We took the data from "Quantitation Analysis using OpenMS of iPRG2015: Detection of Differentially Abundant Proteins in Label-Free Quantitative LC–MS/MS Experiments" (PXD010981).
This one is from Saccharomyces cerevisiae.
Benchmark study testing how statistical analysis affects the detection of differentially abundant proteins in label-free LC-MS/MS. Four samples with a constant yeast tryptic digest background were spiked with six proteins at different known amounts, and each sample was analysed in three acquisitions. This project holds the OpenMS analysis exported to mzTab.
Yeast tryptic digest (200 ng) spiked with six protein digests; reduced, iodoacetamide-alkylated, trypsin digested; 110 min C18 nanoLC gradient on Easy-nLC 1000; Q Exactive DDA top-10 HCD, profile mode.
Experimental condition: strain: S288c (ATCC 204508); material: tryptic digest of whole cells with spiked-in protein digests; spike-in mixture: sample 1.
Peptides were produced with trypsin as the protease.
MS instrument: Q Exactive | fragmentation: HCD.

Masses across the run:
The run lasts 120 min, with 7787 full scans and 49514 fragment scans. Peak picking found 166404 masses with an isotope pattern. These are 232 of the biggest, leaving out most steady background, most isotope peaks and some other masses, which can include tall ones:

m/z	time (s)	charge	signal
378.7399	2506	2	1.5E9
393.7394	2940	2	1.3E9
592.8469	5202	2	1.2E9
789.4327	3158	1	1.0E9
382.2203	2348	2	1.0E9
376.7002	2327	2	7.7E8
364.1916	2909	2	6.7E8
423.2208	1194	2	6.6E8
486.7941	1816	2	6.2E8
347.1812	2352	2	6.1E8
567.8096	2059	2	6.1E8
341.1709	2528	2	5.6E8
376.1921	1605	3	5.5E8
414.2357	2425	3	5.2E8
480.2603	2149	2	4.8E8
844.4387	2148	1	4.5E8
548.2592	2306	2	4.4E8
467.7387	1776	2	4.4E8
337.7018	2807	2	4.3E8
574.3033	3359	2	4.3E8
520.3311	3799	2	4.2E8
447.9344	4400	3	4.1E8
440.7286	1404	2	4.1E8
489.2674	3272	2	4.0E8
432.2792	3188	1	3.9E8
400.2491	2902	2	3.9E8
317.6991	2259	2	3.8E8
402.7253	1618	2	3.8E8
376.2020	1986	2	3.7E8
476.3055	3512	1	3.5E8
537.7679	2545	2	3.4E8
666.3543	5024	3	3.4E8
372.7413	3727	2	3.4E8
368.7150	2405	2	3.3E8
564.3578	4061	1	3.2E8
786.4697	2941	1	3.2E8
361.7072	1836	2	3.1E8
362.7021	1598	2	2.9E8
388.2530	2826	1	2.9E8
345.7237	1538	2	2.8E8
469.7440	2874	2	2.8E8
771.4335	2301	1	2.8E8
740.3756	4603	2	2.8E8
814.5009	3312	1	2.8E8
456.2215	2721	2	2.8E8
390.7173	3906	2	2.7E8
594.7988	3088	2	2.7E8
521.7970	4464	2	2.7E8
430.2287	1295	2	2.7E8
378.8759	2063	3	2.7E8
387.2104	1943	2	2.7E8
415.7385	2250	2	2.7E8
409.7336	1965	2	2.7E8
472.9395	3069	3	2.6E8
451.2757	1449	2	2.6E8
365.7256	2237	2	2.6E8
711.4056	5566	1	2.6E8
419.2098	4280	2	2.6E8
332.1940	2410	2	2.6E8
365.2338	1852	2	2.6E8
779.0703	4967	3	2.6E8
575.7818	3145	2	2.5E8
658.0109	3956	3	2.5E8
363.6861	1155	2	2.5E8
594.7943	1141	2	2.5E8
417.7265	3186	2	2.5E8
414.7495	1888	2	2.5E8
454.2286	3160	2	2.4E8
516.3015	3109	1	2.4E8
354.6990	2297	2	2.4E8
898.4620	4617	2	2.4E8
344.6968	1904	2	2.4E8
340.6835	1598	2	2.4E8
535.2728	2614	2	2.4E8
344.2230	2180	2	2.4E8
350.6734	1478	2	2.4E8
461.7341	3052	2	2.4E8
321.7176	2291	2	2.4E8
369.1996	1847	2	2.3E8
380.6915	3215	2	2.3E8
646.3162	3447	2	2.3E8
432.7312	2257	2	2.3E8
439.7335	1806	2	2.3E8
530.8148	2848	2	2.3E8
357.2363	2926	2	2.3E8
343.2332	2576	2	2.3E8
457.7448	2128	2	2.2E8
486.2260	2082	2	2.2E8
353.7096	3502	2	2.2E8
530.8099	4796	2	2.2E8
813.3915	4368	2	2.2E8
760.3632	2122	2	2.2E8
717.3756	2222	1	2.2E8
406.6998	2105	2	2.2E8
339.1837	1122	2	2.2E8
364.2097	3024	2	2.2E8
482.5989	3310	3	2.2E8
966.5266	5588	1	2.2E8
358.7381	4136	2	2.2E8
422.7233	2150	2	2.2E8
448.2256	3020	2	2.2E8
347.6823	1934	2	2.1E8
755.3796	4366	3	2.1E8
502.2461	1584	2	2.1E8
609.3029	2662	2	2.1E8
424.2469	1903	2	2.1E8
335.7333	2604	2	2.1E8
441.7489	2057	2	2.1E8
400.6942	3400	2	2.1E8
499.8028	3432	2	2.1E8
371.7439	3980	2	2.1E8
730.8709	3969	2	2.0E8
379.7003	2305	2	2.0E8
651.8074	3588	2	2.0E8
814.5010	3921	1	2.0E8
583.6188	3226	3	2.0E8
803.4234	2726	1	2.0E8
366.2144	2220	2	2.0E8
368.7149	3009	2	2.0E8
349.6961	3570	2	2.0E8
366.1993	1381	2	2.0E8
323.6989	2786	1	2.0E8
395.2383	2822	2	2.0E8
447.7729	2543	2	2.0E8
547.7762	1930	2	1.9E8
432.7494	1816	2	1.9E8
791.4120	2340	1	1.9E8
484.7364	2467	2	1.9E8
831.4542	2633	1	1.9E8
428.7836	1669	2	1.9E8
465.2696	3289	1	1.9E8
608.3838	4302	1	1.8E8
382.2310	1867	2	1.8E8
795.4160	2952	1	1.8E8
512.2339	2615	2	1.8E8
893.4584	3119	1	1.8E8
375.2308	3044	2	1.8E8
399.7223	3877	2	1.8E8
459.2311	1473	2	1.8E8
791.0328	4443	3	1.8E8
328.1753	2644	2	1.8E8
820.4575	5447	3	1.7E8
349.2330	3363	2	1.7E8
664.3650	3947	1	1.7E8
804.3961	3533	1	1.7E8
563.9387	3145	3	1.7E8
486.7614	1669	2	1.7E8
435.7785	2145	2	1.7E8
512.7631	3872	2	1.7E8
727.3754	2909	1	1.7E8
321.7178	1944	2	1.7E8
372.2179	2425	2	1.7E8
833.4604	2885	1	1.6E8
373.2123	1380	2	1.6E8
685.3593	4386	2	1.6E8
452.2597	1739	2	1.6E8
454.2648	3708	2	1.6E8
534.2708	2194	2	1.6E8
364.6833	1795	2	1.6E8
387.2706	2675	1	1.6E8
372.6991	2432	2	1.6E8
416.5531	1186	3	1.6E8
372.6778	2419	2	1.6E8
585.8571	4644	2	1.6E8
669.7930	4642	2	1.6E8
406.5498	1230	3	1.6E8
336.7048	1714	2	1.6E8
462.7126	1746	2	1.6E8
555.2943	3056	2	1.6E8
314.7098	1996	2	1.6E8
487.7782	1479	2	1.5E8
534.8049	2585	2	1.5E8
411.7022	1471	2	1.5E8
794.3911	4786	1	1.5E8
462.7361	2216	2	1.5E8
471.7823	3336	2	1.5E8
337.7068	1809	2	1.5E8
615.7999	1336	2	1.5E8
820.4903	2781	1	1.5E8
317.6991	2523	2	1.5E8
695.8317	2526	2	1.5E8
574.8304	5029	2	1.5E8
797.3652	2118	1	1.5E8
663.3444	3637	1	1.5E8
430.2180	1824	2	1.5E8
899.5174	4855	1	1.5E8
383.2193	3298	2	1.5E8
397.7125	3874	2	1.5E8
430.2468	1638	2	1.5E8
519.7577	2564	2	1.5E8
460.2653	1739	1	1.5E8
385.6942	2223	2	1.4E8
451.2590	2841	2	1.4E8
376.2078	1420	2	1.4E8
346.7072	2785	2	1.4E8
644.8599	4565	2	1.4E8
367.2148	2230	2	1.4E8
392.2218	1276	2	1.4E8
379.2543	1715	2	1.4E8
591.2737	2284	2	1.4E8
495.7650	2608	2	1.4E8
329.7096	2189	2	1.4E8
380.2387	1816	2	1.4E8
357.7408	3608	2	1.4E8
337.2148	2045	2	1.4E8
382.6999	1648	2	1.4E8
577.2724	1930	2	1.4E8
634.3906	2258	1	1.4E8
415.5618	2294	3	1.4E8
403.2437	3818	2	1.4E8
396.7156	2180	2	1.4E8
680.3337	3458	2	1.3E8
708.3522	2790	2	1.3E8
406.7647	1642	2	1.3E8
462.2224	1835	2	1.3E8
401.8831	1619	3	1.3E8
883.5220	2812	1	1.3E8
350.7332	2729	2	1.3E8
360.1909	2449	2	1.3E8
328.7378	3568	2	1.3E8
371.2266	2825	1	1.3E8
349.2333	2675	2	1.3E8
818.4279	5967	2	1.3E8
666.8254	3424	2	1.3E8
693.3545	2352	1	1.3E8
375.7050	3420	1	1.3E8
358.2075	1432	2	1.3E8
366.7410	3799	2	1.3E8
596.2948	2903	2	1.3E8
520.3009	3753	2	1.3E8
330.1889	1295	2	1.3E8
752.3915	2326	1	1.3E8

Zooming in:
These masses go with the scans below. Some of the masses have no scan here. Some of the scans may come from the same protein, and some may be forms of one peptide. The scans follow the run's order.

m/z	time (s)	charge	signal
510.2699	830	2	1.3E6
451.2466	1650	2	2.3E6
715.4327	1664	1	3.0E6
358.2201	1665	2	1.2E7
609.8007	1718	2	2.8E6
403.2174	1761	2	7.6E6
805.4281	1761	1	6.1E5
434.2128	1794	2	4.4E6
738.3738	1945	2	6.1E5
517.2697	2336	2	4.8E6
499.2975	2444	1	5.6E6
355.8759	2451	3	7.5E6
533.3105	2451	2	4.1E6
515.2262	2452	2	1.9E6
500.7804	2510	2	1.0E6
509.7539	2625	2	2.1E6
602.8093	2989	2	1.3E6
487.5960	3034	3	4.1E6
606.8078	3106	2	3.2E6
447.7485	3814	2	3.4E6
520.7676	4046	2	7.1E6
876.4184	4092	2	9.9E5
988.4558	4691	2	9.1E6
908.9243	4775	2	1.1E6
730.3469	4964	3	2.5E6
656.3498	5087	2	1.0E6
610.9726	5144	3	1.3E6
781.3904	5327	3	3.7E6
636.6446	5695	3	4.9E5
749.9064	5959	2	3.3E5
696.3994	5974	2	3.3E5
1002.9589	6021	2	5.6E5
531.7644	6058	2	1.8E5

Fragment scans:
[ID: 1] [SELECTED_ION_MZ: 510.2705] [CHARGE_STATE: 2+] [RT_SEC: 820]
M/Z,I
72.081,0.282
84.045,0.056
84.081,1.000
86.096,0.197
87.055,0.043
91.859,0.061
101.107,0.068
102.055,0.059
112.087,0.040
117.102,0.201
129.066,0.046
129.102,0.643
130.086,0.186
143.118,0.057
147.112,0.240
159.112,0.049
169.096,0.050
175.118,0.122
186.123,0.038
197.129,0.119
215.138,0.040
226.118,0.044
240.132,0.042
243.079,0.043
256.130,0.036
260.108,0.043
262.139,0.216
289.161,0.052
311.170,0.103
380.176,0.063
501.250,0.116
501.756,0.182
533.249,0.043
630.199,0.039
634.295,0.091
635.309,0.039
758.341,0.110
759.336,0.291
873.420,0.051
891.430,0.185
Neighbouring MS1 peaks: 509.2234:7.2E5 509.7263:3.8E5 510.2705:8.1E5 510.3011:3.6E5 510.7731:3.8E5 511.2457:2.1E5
Annotation: 84.08: immonium K-NH3, 129.10: y1-H2O, 147.11: y1, 262.14: y2, 86.10: immonium L/I, 130.09: y1-NH3, 891.43: y9, 501.76: p-NH3++, 634.30: y6, 101.11: a1, 102.06: immonium E, 84.05: immonium E-H2O, 873.42: b9, 169.10: b2-NH3, 533.25: y5, 186.12: b2, 256.13: b3-NH3
Peptide matches:
* KGSITAAEDK, near certain
Source protein: Pleiotropic ABC efflux transporter of multiple drugs (PDR5, P33302)

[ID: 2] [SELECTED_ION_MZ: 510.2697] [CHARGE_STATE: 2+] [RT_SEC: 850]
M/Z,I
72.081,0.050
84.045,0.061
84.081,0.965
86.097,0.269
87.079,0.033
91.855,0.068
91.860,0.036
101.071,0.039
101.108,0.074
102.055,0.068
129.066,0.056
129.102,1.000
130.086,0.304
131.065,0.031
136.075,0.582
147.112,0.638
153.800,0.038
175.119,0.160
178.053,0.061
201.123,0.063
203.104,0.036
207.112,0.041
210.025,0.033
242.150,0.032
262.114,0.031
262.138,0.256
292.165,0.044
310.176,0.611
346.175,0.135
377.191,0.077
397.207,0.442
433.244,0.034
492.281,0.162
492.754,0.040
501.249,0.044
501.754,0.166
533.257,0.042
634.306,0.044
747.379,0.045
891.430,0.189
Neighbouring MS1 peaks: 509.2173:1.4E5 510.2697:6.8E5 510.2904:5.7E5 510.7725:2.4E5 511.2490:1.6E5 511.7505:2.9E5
The same precursor as scan 1. Recurring here: scan 1's y1, y2, y5, y6 and y9.
Annotation: 129.10: y1-H2O, 84.08: immonium K-NH3, 147.11: y1, 130.09: y1-NH3, 86.10: immonium L/I, 262.14: y2, 891.43: y9, 501.75: p-NH3++, 101.11: a1, 102.06: immonium E, 84.05: immonium E-H2O, 747.38: y7, 634.31: y6, 533.26: y5
Peptide matches:
* KGSITAAEDK, near certain
Source protein: Pleiotropic ABC efflux transporter of multiple drugs (PDR5, P33302)

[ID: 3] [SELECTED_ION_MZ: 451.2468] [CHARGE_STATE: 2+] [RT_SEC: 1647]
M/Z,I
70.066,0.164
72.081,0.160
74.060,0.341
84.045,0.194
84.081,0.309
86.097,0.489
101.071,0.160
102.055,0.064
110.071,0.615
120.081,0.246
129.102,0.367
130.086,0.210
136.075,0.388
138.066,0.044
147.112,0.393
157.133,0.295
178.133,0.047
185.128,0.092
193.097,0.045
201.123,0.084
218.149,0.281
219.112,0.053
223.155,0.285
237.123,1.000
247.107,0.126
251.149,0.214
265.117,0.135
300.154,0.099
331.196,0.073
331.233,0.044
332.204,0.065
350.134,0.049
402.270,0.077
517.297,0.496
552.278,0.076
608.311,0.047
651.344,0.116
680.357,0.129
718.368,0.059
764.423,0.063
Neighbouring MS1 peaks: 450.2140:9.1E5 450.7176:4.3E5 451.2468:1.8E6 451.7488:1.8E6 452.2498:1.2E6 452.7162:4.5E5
Annotation: 110.07: immonium H, 86.10: immonium L/I, 147.11: y1, 129.10: y1-H2O, 84.08: immonium K-NH3, 223.16: a2, 120.08: immonium F, 251.15: b2, 130.09: y1-NH3, 72.08: immonium V, 651.34: y6, 552.28: y5, 332.20: b3-H2O, 764.42: y7, 608.31: b6
Peptide matches:
* HLVSNGFK, near certain
Source protein: Aspartyl aminopeptidase 4 (APE4, P38821)

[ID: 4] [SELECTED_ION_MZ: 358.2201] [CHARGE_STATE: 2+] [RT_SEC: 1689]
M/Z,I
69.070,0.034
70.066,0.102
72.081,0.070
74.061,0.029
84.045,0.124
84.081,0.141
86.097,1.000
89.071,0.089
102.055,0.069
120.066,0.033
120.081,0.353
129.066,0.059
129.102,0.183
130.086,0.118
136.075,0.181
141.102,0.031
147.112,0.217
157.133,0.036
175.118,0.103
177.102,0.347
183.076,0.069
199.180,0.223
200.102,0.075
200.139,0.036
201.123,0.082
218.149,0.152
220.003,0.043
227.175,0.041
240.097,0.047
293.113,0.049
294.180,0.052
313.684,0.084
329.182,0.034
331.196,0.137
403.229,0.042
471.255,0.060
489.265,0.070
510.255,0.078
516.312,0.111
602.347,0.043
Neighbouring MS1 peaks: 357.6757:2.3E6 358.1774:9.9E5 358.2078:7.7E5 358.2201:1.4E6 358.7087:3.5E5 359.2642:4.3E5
Annotation: 86.10: immonium L/I, 199.18: a2, 147.11: y1, 129.10: y1-H2O, 84.08: immonium K-NH3, 331.20: y3, 130.09: y1-NH3, 70.07: immonium P, 489.27: y5, 471.26: y5-H2O, 602.35: y6, 227.18: b2, 74.06: immonium T
Peptide matches:
* ILGTPSK, very likely
Source protein: Serine/threonine-protein kinase RIM11/MSD1 (RIM11, P38615)

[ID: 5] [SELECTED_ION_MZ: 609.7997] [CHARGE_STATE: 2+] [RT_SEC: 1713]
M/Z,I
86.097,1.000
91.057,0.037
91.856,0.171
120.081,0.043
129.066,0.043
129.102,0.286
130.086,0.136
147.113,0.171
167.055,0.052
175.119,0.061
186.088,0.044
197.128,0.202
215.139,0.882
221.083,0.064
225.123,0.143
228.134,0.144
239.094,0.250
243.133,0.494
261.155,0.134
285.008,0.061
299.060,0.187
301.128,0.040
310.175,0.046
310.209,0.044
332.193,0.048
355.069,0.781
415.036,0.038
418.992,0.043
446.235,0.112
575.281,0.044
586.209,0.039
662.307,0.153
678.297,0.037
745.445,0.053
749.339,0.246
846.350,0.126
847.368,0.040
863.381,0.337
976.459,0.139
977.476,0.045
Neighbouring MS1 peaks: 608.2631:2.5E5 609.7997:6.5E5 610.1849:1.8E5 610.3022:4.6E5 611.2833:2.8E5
Annotation: 86.10: immonium L/I, 215.14: a2, 243.13: b2, 863.38: y8, 129.10: y1-H2O, 749.34: y7, 147.11: y1, 662.31: y6, 228.13: IN internal, 225.12: b2-H2O, 976.46: y9, 130.09: y1-NH3, 261.16: y2, 846.35: y8-NH3, 446.24: y4, 332.19: y3, 186.09: NA internal, 575.28: y5
Peptide matches:
* ELINSSENANK, near certain
Source protein: Protein GTS1 (GTS1, P40956)

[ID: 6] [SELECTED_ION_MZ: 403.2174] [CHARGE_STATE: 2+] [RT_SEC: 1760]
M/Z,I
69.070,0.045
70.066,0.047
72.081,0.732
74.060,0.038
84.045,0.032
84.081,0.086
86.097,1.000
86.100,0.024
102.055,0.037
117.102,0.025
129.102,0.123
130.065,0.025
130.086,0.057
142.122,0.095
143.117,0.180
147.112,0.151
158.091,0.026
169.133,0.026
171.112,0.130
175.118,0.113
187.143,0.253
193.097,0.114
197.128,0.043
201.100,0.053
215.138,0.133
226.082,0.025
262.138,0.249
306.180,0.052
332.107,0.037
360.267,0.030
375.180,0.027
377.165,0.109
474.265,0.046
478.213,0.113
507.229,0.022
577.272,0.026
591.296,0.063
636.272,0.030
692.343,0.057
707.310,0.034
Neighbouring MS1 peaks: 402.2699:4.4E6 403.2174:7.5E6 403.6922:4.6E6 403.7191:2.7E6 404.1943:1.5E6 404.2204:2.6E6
Annotation: 86.10: immonium L/I, 187.14: a2, 262.14: y2, 147.11: y1, 215.14: b2, 129.10: y1-H2O, 478.21: y4, 84.08: immonium K-NH3, 591.30: y5, 130.09: y1-NH3, 692.34: y6, 197.13: b2-H2O, 74.06: immonium T, 332.11: DTD internal
Peptide matches:
* ITLDTDK, very likely
Source protein: Bifunctional purine biosynthetic protein ADE5,7 (ADE57, P07244)

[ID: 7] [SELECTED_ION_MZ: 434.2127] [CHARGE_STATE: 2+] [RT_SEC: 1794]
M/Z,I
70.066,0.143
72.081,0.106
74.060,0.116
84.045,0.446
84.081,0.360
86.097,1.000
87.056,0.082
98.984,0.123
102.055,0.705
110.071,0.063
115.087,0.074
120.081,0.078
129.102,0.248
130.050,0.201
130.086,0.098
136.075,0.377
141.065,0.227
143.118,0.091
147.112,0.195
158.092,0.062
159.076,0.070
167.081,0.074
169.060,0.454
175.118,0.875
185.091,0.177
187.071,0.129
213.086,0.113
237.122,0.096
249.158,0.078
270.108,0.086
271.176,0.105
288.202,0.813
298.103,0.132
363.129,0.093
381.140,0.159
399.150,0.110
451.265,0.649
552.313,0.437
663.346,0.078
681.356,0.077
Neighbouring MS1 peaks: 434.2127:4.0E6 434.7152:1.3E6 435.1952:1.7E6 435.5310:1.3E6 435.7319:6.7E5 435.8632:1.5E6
Annotation: 86.10: immonium L/I, 175.12: y1, 288.20: y2, 102.06: a1, 451.27: y3, 169.06: b2-H2O, 84.05: immonium E-H2O, 552.31: y4, 136.08: immonium Y, 298.10: b3-H2O, 187.07: b2, 74.06: immonium T, 399.15: b4-H2O, 271.18: y2-NH3, 663.35: y5-H2O, 681.36: y5, 159.08: a2, 158.09: y1-NH3
Peptide matches:
* EGETYIR, near certain
Source protein: Kynureninase (BNA5, Q05979)

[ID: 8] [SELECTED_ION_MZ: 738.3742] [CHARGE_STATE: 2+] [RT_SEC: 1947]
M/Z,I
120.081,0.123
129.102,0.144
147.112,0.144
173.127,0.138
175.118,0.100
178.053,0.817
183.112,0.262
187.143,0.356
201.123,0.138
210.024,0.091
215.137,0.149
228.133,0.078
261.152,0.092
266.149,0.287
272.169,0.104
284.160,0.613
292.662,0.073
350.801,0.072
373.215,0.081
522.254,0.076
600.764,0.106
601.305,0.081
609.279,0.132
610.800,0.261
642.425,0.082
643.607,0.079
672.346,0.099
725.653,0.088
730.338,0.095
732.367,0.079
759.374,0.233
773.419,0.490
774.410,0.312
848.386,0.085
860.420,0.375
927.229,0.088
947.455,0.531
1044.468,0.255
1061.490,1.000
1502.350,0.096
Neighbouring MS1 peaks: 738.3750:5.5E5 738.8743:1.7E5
Annotation: 1061.49: y10, 284.16: b3-H2O, 947.46: y9, 860.42: y8, 187.14: TI-CO internal, 183.11: b2-H2O, 1044.47: y10-NH3, 759.37: y7, 215.14: TI internal, 173.13: a2, 201.12: b2, 272.17: y2, 175.12: y1, 672.35: y6, 601.31: y5, 373.22: y3, 228.13: IN internal, 522.25: y10-H2O++
Peptide matches:
* VTTINSTSANNTPR, near certain
Source protein: Homeostatic regulator of DAG (CRM2, Q12275)

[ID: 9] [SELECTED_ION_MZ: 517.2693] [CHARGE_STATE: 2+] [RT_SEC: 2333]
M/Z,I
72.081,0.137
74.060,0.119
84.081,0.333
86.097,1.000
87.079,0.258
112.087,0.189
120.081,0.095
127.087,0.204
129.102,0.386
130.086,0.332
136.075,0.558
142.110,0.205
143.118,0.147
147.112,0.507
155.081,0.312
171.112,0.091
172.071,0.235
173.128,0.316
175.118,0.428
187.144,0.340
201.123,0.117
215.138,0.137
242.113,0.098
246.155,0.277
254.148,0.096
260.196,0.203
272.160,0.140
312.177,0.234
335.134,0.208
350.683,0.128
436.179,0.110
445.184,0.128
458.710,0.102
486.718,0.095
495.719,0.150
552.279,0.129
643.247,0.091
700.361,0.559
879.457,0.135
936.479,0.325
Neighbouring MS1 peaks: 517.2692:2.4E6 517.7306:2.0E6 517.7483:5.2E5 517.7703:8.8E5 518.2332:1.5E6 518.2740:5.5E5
Annotation: 86.10: immonium L/I, 147.11: y1, 129.10: y1-H2O, 84.08: immonium K-NH3, 130.09: y1-NH3, 936.48: y9, 155.08: b2, 127.09: a2, 260.20: y2, 879.46: y8, 74.06: immonium T, 242.11: b3, 643.25: b7-H2O
Peptide matches:
* PGSGC[+57.0215]TTLLK, near certain
Source protein: Pleiotropic ABC efflux transporter of multiple drugs (PDR5, P33302) (or a close relative)

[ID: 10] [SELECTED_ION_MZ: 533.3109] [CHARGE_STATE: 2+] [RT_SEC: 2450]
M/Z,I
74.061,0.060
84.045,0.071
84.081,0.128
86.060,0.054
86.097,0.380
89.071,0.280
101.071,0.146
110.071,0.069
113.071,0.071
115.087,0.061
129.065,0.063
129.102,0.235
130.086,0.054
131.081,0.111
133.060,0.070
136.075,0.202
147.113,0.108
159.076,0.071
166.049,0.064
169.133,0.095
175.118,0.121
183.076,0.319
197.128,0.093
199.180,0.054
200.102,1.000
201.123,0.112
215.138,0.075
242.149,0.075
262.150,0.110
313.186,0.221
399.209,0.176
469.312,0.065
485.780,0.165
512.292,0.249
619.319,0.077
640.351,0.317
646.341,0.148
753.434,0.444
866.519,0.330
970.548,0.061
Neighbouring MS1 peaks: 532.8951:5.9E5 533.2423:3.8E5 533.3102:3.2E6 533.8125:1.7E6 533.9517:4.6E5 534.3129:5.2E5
Annotation: 200.10: b2, 753.43: y6, 86.10: immonium L/I, 866.52: y7, 183.08: b2-NH3, 640.35: y5, 512.29: y4, 313.19: b3, 399.21: y3, 101.07: immonium Q, 175.12: y1, 262.15: y2, 242.15: QI internal, 84.05: immonium Q-NH3, 110.07: immonium H
Peptide matches:
* AQILQIHSR, near certain
Source protein: 26S proteasome regulatory subunit 6A (RPT5, P33297)

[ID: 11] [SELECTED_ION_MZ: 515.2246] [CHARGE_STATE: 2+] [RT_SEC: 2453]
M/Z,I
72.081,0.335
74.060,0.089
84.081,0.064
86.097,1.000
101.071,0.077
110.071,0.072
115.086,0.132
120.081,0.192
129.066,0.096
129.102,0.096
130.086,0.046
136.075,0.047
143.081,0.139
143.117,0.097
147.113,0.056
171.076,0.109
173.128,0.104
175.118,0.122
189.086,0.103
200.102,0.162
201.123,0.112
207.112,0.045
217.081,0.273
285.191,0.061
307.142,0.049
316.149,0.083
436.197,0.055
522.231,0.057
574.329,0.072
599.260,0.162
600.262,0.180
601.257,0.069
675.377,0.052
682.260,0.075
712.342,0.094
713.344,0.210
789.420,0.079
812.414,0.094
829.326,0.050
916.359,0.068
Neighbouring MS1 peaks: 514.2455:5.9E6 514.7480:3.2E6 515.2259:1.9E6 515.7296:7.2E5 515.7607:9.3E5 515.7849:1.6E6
Annotation: 86.10: immonium L/I, 120.08: immonium F, 201.12: b2, 173.13: a2, 129.10: y1-H2O, 74.06: immonium T, 682.26: y5, 916.36: y7, 84.08: immonium K-NH3, 522.23: y4, 147.11: y1, 829.33: y6, 307.14: y2, 130.09: y1-NH3
Peptide matches:
* ISFC[+57.0215]TNC[+57.0215]K, near certain
Source protein: DNA replication licensing factor MCM2 (MCM2, P29469)
Likely also present: TDVLYC[+57.0215]TR [z=2] - 175.12: y1, 217.08: b2, 316.15: b3, 436.20: y3, 599.26: y4, 712.34: y5

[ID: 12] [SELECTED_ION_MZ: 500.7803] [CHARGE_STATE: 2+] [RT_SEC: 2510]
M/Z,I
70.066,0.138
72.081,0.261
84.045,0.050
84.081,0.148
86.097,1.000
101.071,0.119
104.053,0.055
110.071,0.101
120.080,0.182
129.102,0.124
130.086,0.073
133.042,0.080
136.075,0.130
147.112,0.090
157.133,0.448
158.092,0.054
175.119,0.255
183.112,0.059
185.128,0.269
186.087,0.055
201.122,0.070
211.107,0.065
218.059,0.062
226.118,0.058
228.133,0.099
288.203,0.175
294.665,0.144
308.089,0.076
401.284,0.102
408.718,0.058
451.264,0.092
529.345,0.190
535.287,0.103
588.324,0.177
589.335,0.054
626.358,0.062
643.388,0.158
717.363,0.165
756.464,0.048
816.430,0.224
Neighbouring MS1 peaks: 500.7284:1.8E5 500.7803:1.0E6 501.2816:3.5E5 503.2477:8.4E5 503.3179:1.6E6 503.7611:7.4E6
Annotation: 86.10: immonium L/I, 157.13: a2, 185.13: b2, 72.08: immonium V, 175.12: y1, 816.43: y6, 588.32: y4, 288.20: y2, 717.36: y5, 294.67: y4++, 136.08: immonium Y, 110.07: immonium H, 451.26: y3, 408.72: y6++, 158.09: y1-NH3, 84.05: immonium E-H2O
Peptide matches:
* AIVEHYIR, near certain
Source protein: Protein GTS1 (GTS1, P40956)

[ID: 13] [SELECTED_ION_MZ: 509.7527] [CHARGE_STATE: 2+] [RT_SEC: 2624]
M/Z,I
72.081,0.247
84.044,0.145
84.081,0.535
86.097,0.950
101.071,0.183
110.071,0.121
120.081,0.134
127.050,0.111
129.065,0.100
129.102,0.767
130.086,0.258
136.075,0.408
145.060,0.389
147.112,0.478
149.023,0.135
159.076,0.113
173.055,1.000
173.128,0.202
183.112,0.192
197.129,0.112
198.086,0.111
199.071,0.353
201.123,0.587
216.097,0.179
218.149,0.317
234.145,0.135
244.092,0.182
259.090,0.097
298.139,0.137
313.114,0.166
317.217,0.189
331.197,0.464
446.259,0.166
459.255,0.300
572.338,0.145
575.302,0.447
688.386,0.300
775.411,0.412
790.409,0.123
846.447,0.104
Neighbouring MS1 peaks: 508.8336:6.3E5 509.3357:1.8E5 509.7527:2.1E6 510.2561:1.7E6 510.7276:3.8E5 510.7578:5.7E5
Annotation: 173.06: b2, 86.10: immonium L/I, 129.10: y1-H2O, 201.12: y2-NH3, 84.08: immonium K-NH3, 147.11: y1, 575.30: y5, 775.41: y7, 145.06: a2, 218.15: y2, 688.39: y6, 130.09: y1-NH3, 72.08: immonium V, 317.22: y3, 101.07: GA-CO internal, 244.09: b3, 216.10: a3, 313.11: b4-H2O, 446.26: y4, 84.04: immonium E-H2O, 159.08: AS internal, 846.45: y8, 129.07: GA internal, 259.09: EE internal
Peptide matches:
* N[+0.9840]GASIEEVAK, near certain
Source protein: Glycogen phosphorylase (GPH1, P06738)

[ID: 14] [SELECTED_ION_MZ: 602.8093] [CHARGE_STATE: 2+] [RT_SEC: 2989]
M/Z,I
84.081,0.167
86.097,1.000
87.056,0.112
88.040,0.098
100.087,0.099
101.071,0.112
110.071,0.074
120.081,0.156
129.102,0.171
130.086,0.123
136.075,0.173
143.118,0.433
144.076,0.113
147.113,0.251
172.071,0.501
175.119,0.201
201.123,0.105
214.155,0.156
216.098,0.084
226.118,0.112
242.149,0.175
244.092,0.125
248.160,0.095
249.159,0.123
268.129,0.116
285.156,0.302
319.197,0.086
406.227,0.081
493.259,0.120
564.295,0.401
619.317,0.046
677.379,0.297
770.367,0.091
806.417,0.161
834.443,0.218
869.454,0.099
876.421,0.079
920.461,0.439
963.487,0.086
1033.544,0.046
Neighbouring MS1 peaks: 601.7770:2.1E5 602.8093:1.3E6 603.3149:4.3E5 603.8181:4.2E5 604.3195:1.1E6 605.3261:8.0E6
Annotation: 86.10: immonium L/I, 172.07: b2, 920.46: y9, 564.30: y6, 285.16: b3, 677.38: y7, 147.11: y1, 129.10: y1-H2O, 84.08: immonium K-NH3, 806.42: y8, 244.09: NE internal, 130.09: y1-NH3, 493.26: y5, 268.13: b3-NH3, 144.08: a2, 87.06: a1, 248.16: y2, 319.20: y3, 216.10: NE-CO internal, 406.23: y4, 1033.54: y10
Peptide matches:
* NGLNELASSATK, near certain
Source protein: Nucleoporin NUP170 (NUP170, P38181)

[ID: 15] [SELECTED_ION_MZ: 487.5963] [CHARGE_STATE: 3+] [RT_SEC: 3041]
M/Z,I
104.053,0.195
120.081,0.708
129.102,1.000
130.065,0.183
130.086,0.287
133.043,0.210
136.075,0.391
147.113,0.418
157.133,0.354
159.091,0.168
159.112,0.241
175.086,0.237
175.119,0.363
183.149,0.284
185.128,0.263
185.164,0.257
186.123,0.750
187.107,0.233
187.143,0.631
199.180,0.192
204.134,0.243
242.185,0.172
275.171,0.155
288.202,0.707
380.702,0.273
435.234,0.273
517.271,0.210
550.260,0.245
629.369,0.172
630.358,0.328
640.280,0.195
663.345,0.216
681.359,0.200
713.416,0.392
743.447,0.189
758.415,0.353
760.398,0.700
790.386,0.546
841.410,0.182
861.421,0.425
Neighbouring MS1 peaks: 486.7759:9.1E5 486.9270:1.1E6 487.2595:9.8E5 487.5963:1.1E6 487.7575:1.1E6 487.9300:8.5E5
Annotation: 129.10: y1-H2O, 186.12: y2-H2O, 147.11: y1, 713.42: y7, 130.09: y1-NH3, 204.13: y2, 159.11: a2, 187.11: b2, 681.36: y14++, 104.05: immonium M, 275.17: y3
Peptide matches:
* VSGMGTSKPLDLAGK, very likely
Source protein: Nucleoporin NUP170 (NUP170, P38181)

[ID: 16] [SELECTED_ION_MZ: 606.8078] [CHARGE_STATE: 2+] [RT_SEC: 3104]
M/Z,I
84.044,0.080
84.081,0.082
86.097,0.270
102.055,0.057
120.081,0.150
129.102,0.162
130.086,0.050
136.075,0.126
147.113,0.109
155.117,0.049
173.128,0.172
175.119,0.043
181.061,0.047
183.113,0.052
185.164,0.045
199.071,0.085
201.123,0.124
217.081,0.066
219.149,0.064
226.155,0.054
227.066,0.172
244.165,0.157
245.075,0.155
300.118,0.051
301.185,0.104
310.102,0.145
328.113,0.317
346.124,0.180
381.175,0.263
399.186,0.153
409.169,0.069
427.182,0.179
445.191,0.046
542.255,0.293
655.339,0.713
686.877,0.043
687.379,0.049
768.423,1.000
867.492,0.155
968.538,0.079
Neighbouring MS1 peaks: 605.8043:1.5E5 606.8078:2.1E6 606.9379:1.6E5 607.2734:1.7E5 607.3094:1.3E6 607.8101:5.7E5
Annotation: 768.42: y7, 86.10: immonium L/I, 427.18: b4-H2O, 129.10: y1-H2O, 136.08: immonium Y, 201.12: y2-NH3, 147.11: y1, 301.19: TKA internal, 199.07: b2-H2O, 84.08: immonium K-NH3, 217.08: b2, 130.09: y1-NH3, 445.19: b4
Peptide matches:
* TDDLGTYTKAK, toss-up
Source protein: Homeostatic regulator of DAG (CRM2, Q12275), if the peptide is right

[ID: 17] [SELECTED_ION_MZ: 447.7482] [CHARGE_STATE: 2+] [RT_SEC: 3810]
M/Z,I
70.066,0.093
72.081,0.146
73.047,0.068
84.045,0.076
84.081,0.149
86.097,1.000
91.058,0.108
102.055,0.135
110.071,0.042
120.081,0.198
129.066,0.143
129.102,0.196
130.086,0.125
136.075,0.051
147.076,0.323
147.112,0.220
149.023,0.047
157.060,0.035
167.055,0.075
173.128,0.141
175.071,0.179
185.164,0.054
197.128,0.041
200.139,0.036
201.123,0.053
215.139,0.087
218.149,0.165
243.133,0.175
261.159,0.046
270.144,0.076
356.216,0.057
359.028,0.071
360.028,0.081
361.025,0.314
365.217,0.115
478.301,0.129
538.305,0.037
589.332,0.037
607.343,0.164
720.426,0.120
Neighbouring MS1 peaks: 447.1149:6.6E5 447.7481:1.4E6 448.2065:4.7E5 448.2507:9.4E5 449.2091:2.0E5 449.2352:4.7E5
Annotation: 86.10: immonium L/I, 147.08: a2, 147.11: y1, 120.08: immonium F, 129.10: y1-H2O, 175.07: b2, 243.13: LE internal, 218.15: y2, 607.34: y5, 84.08: immonium K-NH3, 102.06: immonium E, 478.30: y4, 130.09: y1-NH3, 720.43: y6, 365.22: y3, 215.14: LE-CO internal, 270.14: b3-H2O, 84.05: immonium E-H2O, 356.22: LEL internal, 201.12: y2-NH3, 261.16: LF internal, 589.33: y5-H2O, 200.14: y2-H2O, 157.06: b2-H2O
Peptide matches:
* SSLELFAK, near certain
Source protein: Kynureninase (BNA5, Q05979)

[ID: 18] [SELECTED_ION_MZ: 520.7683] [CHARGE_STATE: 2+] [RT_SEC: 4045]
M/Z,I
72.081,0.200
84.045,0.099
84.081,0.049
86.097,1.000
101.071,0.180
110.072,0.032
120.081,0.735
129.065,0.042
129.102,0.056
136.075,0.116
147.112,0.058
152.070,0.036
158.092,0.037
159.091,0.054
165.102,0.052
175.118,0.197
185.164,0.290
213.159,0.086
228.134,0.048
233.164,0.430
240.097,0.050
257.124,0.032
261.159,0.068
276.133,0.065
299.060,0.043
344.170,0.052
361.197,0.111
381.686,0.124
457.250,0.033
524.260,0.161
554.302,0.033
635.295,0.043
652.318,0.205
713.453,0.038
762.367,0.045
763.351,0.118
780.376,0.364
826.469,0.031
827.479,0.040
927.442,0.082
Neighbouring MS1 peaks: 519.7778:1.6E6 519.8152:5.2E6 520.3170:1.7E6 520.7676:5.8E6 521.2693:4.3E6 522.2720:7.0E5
Annotation: 86.10: immonium L/I, 120.08: immonium F, 233.16: a2, 780.38: y5, 652.32: y4, 175.12: y1, 101.07: immonium Q, 524.26: y3, 763.35: y5-NH3, 136.08: immonium Y, 361.20: y2, 84.05: immonium Q-NH3, 927.44: y6, 261.16: b2, 276.13: FQ internal, 159.09: immonium W, 344.17: y2-NH3, 635.30: y4-NH3, 158.09: y1-NH3, 257.12: QQ internal
Peptide matches:
* LFQQYWR, near certain
Source protein: Pleiotropic ABC efflux transporter of multiple drugs (PDR5, P33302) (or a close relative)

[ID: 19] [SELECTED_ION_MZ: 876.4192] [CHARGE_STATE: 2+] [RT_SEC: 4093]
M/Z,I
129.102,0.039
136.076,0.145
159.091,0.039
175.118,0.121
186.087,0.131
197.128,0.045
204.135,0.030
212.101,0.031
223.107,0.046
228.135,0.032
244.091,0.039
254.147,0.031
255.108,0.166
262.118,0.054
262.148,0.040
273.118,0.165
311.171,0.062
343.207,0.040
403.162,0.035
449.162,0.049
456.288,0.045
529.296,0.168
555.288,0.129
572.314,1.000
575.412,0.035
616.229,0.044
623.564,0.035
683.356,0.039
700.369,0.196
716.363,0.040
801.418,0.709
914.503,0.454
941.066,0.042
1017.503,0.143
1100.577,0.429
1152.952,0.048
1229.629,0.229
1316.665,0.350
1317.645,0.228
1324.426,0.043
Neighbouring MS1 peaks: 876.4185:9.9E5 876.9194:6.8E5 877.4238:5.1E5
Annotation: 572.31: y5, 801.42: y7, 914.50: y8, 1100.58: y9, 1316.67: y11, 1229.63: y10, 700.37: y6, 255.11: b3-H2O, 273.12: b3, 136.08: immonium Y, 186.09: b2, 555.29: y5-NH3, 175.12: y1, 311.17: PNV internal, 262.15: y2, 343.21: y3-H2O, 159.09: immonium W, 403.16: SEW internal, 212.10: PN internal
Peptide matches:
* ANSYSEWITQPNVSR, near certain
Source protein: DNA replication licensing factor MCM2 (MCM2, P29469)

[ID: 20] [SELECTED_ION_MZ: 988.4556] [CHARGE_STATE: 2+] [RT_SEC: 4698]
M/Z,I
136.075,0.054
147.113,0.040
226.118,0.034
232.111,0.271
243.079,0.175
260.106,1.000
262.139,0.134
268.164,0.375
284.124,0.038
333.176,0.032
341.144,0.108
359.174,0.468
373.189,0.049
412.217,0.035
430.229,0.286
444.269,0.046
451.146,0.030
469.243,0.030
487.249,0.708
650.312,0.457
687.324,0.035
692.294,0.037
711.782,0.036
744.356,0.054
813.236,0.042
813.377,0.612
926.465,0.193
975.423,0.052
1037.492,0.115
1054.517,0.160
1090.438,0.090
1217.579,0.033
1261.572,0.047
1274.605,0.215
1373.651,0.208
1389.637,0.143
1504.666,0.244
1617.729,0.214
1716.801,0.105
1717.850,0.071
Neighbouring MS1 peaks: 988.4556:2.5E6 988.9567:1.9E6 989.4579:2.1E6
Annotation: 260.11: b2, 487.25: y5, 813.38: y7, 359.17: b3, 650.31: y6, 430.23: y4, 232.11: a2, 1504.67: y13, 1274.61: y11, 1617.73: y14, 926.47: y8, 1054.52: y9, 1389.64: y12, 262.14: y2, 1037.49: y9-NH3, 341.14: GPAD internal, 1716.80: y15, 136.08: immonium Y, 373.19: C[+57.0215]VL internal, 147.11: y1, 284.12: PAD internal, 412.22: y4-H2O, 226.12: GPA internal, 1217.58: y10, 333.18: y3, 451.15: DDGY internal, 469.24: y5-H2O
Peptide matches:
* VC[+57.0215]VLDDGYQIYYGPADK, near certain
Source protein: Pleiotropic ABC efflux transporter of multiple drugs (PDR5, P33302)

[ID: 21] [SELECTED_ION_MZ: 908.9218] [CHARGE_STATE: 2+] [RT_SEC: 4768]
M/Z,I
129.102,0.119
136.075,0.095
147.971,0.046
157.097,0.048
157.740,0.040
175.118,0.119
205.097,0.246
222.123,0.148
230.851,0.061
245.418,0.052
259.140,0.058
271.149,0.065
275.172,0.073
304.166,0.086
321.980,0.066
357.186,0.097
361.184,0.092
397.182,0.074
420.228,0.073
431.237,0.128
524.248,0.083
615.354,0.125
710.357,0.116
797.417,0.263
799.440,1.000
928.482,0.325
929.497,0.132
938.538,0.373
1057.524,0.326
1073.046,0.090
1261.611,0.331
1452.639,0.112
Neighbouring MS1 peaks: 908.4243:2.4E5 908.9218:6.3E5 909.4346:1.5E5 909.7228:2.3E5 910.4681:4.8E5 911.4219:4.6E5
Annotation: none
Peptide matches: unassigned

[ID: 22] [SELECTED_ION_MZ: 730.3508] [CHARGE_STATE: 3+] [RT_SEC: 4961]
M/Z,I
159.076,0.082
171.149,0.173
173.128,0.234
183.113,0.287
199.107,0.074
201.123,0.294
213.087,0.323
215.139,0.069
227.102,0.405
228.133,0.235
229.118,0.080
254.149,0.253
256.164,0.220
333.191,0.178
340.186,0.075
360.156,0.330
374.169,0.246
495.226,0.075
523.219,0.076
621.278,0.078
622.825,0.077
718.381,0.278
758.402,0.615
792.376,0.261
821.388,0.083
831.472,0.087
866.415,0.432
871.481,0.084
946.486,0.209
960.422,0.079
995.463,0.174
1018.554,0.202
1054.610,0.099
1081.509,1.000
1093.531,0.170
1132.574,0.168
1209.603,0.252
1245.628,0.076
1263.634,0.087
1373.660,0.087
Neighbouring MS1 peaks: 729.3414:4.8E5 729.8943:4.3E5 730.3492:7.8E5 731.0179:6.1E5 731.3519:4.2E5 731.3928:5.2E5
Annotation: 1081.51: y9, 866.42: y14++, 360.16: PDF internal, 201.12: b2, 183.11: b2-H2O, 254.15: b3-H2O, 1209.60: y10, 173.13: a2, 333.19: y2, 821.39: y7, 621.28: y5, 523.22: PDFY internal
Peptide matches:
* LSAADPDFYKPYSLGC[+57.0215]AWK, very likely
Source protein: Pleiotropic ABC efflux transporter of multiple drugs (PDR5, P33302)

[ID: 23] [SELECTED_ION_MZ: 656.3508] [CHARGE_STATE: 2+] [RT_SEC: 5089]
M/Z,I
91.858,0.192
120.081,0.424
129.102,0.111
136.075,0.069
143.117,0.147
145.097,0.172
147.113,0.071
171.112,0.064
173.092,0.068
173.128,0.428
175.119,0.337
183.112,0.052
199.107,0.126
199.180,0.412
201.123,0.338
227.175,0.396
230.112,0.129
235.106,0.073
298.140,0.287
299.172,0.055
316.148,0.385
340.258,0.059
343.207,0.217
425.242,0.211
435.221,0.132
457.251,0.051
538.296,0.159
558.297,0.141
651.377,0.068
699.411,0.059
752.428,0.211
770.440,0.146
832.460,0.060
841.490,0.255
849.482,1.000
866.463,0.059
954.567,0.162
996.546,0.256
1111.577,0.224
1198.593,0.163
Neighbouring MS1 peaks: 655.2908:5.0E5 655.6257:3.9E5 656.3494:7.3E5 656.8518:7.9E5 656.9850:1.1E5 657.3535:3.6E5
Annotation: 849.48: y7, 173.13: a2, 120.08: immonium F, 316.15: b3, 201.12: b2, 175.12: y1, 298.14: b3-H2O, 996.55: y8, 1111.58: y9, 425.24: y7++, 752.43: y6, 1198.59: y10, 538.30: y4, 199.11: PT internal, 136.08: immonium Y, 651.38: y5, 171.11: PT-CO internal, 832.46: y7-NH3, 183.11: b2-H2O
Peptide matches:
* ISDFPTIYSLR, near certain
Source protein: DNA replication licensing factor MCM2 (MCM2, P29469)

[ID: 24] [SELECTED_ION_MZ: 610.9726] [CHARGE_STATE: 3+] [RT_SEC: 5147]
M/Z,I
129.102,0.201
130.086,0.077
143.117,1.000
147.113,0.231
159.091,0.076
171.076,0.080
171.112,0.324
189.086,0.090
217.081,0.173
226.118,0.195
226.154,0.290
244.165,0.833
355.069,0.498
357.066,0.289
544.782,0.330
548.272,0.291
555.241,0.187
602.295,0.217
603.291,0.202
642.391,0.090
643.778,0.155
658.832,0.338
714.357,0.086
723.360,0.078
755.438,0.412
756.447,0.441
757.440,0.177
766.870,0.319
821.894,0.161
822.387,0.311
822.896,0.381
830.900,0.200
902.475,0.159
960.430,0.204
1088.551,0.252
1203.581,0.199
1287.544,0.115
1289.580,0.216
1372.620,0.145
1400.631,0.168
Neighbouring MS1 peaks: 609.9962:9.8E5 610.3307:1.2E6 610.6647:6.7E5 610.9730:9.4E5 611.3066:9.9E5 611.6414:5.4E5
Annotation: 143.12: a2, 244.17: y2, 822.90: y13-NH3++ isotope, 658.83: y10++, 544.78: y8++, 171.11: b2, 766.87: y12++, 822.39: y13-NH3++, 226.15: y2-H2O, 1088.55: y8, 147.11: y1, 602.30: y9++, 129.10: y1-H2O, 830.90: y13++, 1203.58: y9, 217.08: SE internal, 821.89: y13-H2O++, 902.48: y7, 189.09: SE-CO internal, 642.39: y5, 714.36: y11-H2O++, 723.36: y11++, 130.09: y1-NH3, 159.09: immonium W
Peptide matches:
* AVQSELDWMERELPK, near certain
Source protein: Pleiotropic ABC efflux transporter of multiple drugs (PDR5, P33302)

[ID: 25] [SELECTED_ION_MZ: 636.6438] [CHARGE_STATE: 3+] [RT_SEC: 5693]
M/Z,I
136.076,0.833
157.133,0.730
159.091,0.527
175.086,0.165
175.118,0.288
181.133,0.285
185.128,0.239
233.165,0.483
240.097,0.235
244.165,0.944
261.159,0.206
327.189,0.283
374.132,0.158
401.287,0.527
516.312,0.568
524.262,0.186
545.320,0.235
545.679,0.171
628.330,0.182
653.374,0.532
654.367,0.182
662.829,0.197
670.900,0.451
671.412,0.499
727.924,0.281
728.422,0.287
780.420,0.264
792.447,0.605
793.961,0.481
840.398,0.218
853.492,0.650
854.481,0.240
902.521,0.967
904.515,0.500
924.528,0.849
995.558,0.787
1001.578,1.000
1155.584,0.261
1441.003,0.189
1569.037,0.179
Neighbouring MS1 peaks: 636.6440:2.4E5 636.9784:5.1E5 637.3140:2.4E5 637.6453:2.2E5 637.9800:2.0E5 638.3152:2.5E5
Annotation: 924.53: y8, 136.08: immonium Y, 995.56: y9, 853.49: y7, 516.31: y4, 653.37: y5, 401.29: y3, 159.09: immonium W, 175.12: y1, 327.19: y5++, 1155.58: y10, 240.10: b2-NH3, 662.83: y11-NH3++
Peptide matches:
* QQYFWC[+57.0215]AASLHDILR, near certain
Source protein: Glycogen phosphorylase (GPH1, P06738)

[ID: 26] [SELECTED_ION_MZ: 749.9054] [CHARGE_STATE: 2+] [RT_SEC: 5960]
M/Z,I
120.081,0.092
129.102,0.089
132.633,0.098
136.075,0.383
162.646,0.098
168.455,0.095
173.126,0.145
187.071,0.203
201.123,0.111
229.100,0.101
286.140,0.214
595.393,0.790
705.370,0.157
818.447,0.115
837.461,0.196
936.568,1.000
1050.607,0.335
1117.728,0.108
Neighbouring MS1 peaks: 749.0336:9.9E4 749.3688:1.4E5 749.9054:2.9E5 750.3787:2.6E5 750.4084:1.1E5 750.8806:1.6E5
Annotation: 936.57: y8, 595.39: y5, 136.08: immonium Y, 1050.61: y9, 286.14: b3, 187.07: b2, 229.10: PM internal
Peptide matches:
* DAVYNPMIPLLPR, very likely
Source protein: Homeostatic regulator of DAG (CRM2, Q12275)

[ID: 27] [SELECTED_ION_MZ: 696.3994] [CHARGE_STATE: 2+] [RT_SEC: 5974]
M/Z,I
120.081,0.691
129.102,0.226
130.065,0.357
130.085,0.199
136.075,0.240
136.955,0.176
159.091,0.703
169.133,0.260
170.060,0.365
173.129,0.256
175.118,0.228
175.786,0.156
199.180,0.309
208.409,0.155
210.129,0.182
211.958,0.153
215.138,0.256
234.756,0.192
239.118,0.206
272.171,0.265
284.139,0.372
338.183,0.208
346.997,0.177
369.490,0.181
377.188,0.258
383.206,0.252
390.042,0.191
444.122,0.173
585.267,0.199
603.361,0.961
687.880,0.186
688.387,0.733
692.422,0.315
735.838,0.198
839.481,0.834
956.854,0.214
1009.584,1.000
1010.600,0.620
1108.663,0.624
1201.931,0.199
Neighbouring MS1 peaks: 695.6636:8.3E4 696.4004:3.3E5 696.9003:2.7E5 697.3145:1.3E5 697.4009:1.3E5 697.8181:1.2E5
Annotation: 1009.58: y9, 603.36: y11++, 839.48: y7, 159.09: immonium W, 120.08: immonium F, 1108.66: y10, 284.14: b2, 692.42: y6, 272.17: y2, 383.21: b3, 175.12: y1, 687.88: p-NH3++
Peptide matches:
* WPVGLFGHLLPR, near certain
Source protein: Glycogen phosphorylase (GPH1, P06738)

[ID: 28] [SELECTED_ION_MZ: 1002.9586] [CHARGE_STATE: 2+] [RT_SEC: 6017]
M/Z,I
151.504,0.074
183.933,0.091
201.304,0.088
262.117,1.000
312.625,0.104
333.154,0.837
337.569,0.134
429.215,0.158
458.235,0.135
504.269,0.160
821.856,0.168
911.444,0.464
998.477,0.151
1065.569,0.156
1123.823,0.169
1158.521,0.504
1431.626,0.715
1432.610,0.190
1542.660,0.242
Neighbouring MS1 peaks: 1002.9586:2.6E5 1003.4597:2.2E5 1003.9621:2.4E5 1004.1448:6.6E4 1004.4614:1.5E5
Annotation: 262.12: b2, 333.15: b3, 1431.63: y11, 1158.52: y9, 911.44: y7, 1542.66: y12-NH3, 504.27: y4, 429.22: b4-NH3, 998.48: y8
Peptide matches:
* FNALQC[+57.0215]LC[+57.0215]SPYFDELK, very likely
Source protein: Serine/threonine-protein kinase RIM11/MSD1 (RIM11, P38615)

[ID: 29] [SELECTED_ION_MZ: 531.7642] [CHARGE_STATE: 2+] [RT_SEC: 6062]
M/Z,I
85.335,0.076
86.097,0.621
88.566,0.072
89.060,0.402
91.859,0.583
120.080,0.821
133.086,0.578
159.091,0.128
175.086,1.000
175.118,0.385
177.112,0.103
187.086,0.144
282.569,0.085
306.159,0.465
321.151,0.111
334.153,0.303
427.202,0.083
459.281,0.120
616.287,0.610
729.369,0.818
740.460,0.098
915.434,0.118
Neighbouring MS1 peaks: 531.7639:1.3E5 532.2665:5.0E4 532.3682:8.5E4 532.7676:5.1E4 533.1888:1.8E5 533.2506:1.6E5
Annotation: 120.08: immonium F, 729.37: y5, 86.10: immonium L/I, 616.29: y4, 306.16: a2, 175.12: y1, 334.15: b2, 159.09: immonium W, 321.15: y2-NH3
Peptide matches:
* FWIFMYR, very likely
Source protein: Pleiotropic ABC efflux transporter of multiple drugs (PDR5, P33302) (or a close relative)

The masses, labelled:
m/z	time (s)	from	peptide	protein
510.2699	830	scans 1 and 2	KGSITAAEDK	PDR5
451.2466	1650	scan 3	HLVSNGFK	APE4
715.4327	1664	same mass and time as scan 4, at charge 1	ILGTPSK	RIM11
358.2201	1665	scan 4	ILGTPSK	RIM11
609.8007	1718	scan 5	ELINSSENANK	GTS1
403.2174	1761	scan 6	ITLDTDK	ADE57
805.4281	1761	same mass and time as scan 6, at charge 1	ITLDTDK	ADE57
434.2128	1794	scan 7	EGETYIR	BNA5
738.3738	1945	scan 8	VTTINSTSANNTPR	CRM2
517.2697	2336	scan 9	PGSGC[+57.0215]TTLLK	PDR5 (or a close relative)
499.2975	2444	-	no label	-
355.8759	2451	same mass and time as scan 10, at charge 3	AQILQIHSR	RPT5
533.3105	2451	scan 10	AQILQIHSR	RPT5
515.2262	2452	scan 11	ISFC[+57.0215]TNC[+57.0215]K	MCM2
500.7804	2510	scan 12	AIVEHYIR	GTS1
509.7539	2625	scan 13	N[+0.9840]GASIEEVAK	GPH1
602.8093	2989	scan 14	NGLNELASSATK	NUP170
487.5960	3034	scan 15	VSGMGTSKPLDLAGK	NUP170
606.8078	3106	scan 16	TDDLGTYTKAK (uncertain)	CRM2, if the peptide is right
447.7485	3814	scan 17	SSLELFAK	BNA5
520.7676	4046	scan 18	LFQQYWR	PDR5 (or a close relative)
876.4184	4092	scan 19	ANSYSEWITQPNVSR	MCM2
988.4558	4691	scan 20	VC[+57.0215]VLDDGYQIYYGPADK	PDR5
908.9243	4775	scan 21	no label	-
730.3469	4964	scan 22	LSAADPDFYKPYSLGC[+57.0215]AWK	PDR5
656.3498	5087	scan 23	ISDFPTIYSLR	MCM2
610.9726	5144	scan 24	AVQSELDWMERELPK	PDR5
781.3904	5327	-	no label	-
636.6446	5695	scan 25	QQYFWC[+57.0215]AASLHDILR	GPH1
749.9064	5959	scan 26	DAVYNPMIPLLPR	CRM2
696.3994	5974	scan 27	WPVGLFGHLLPR	GPH1
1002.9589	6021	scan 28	FNALQC[+57.0215]LC[+57.0215]SPYFDELK	RIM11
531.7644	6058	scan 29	FWIFMYR	PDR5 (or a close relative)

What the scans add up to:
- Scans 1, 2, 9, 18, 20, 22, 24 and 29: 7 peptides of Pleiotropic ABC efflux transporter of multiple drugs (PDR5, P33302). These scans cover residues 114-132, 195-204, 380-396, 1153-1177, 1195-1201 and 1382-1388 of its 1511 residues. 3 of the peptides could also come from a close relative.
- Scans 4 and 28: 2 peptides of Serine/threonine-protein kinase RIM11/MSD1 (RIM11, P38615). These scans cover residues 255-261 and 311-326 of its 370 residues.
- Scans 5 and 12: 2 peptides of Protein GTS1 (GTS1, P40956). These scans cover residues 19-29 and 117-124 of its 396 residues.
- Scans 7 and 17: 2 peptides of Kynureninase (BNA5, Q05979). These scans cover residues 169-175 and 325-332 of its 453 residues.
- Scans 8 and 26: 2 peptides of Homeostatic regulator of DAG (CRM2, Q12275). These scans cover residues 94-107 and 133-145 of its 1648 residues. Scan 16 may belong here too.
- Scans 11, 19 and 23: 3 peptides of DNA replication licensing factor MCM2 (MCM2, P29469). These scans cover residues 191-205, 297-307 and 361-368 of its 868 residues.
- Scans 13, 25 and 27: 3 peptides of Glycogen phosphorylase (GPH1, P06738). These scans cover residues 354-368, 438-449 and 658-667 of its 902 residues.
- Scans 14 and 15: 2 peptides of Nucleoporin NUP170 (NUP170, P38181). These scans cover residues 35-46 and 92-106 of its 1502 residues.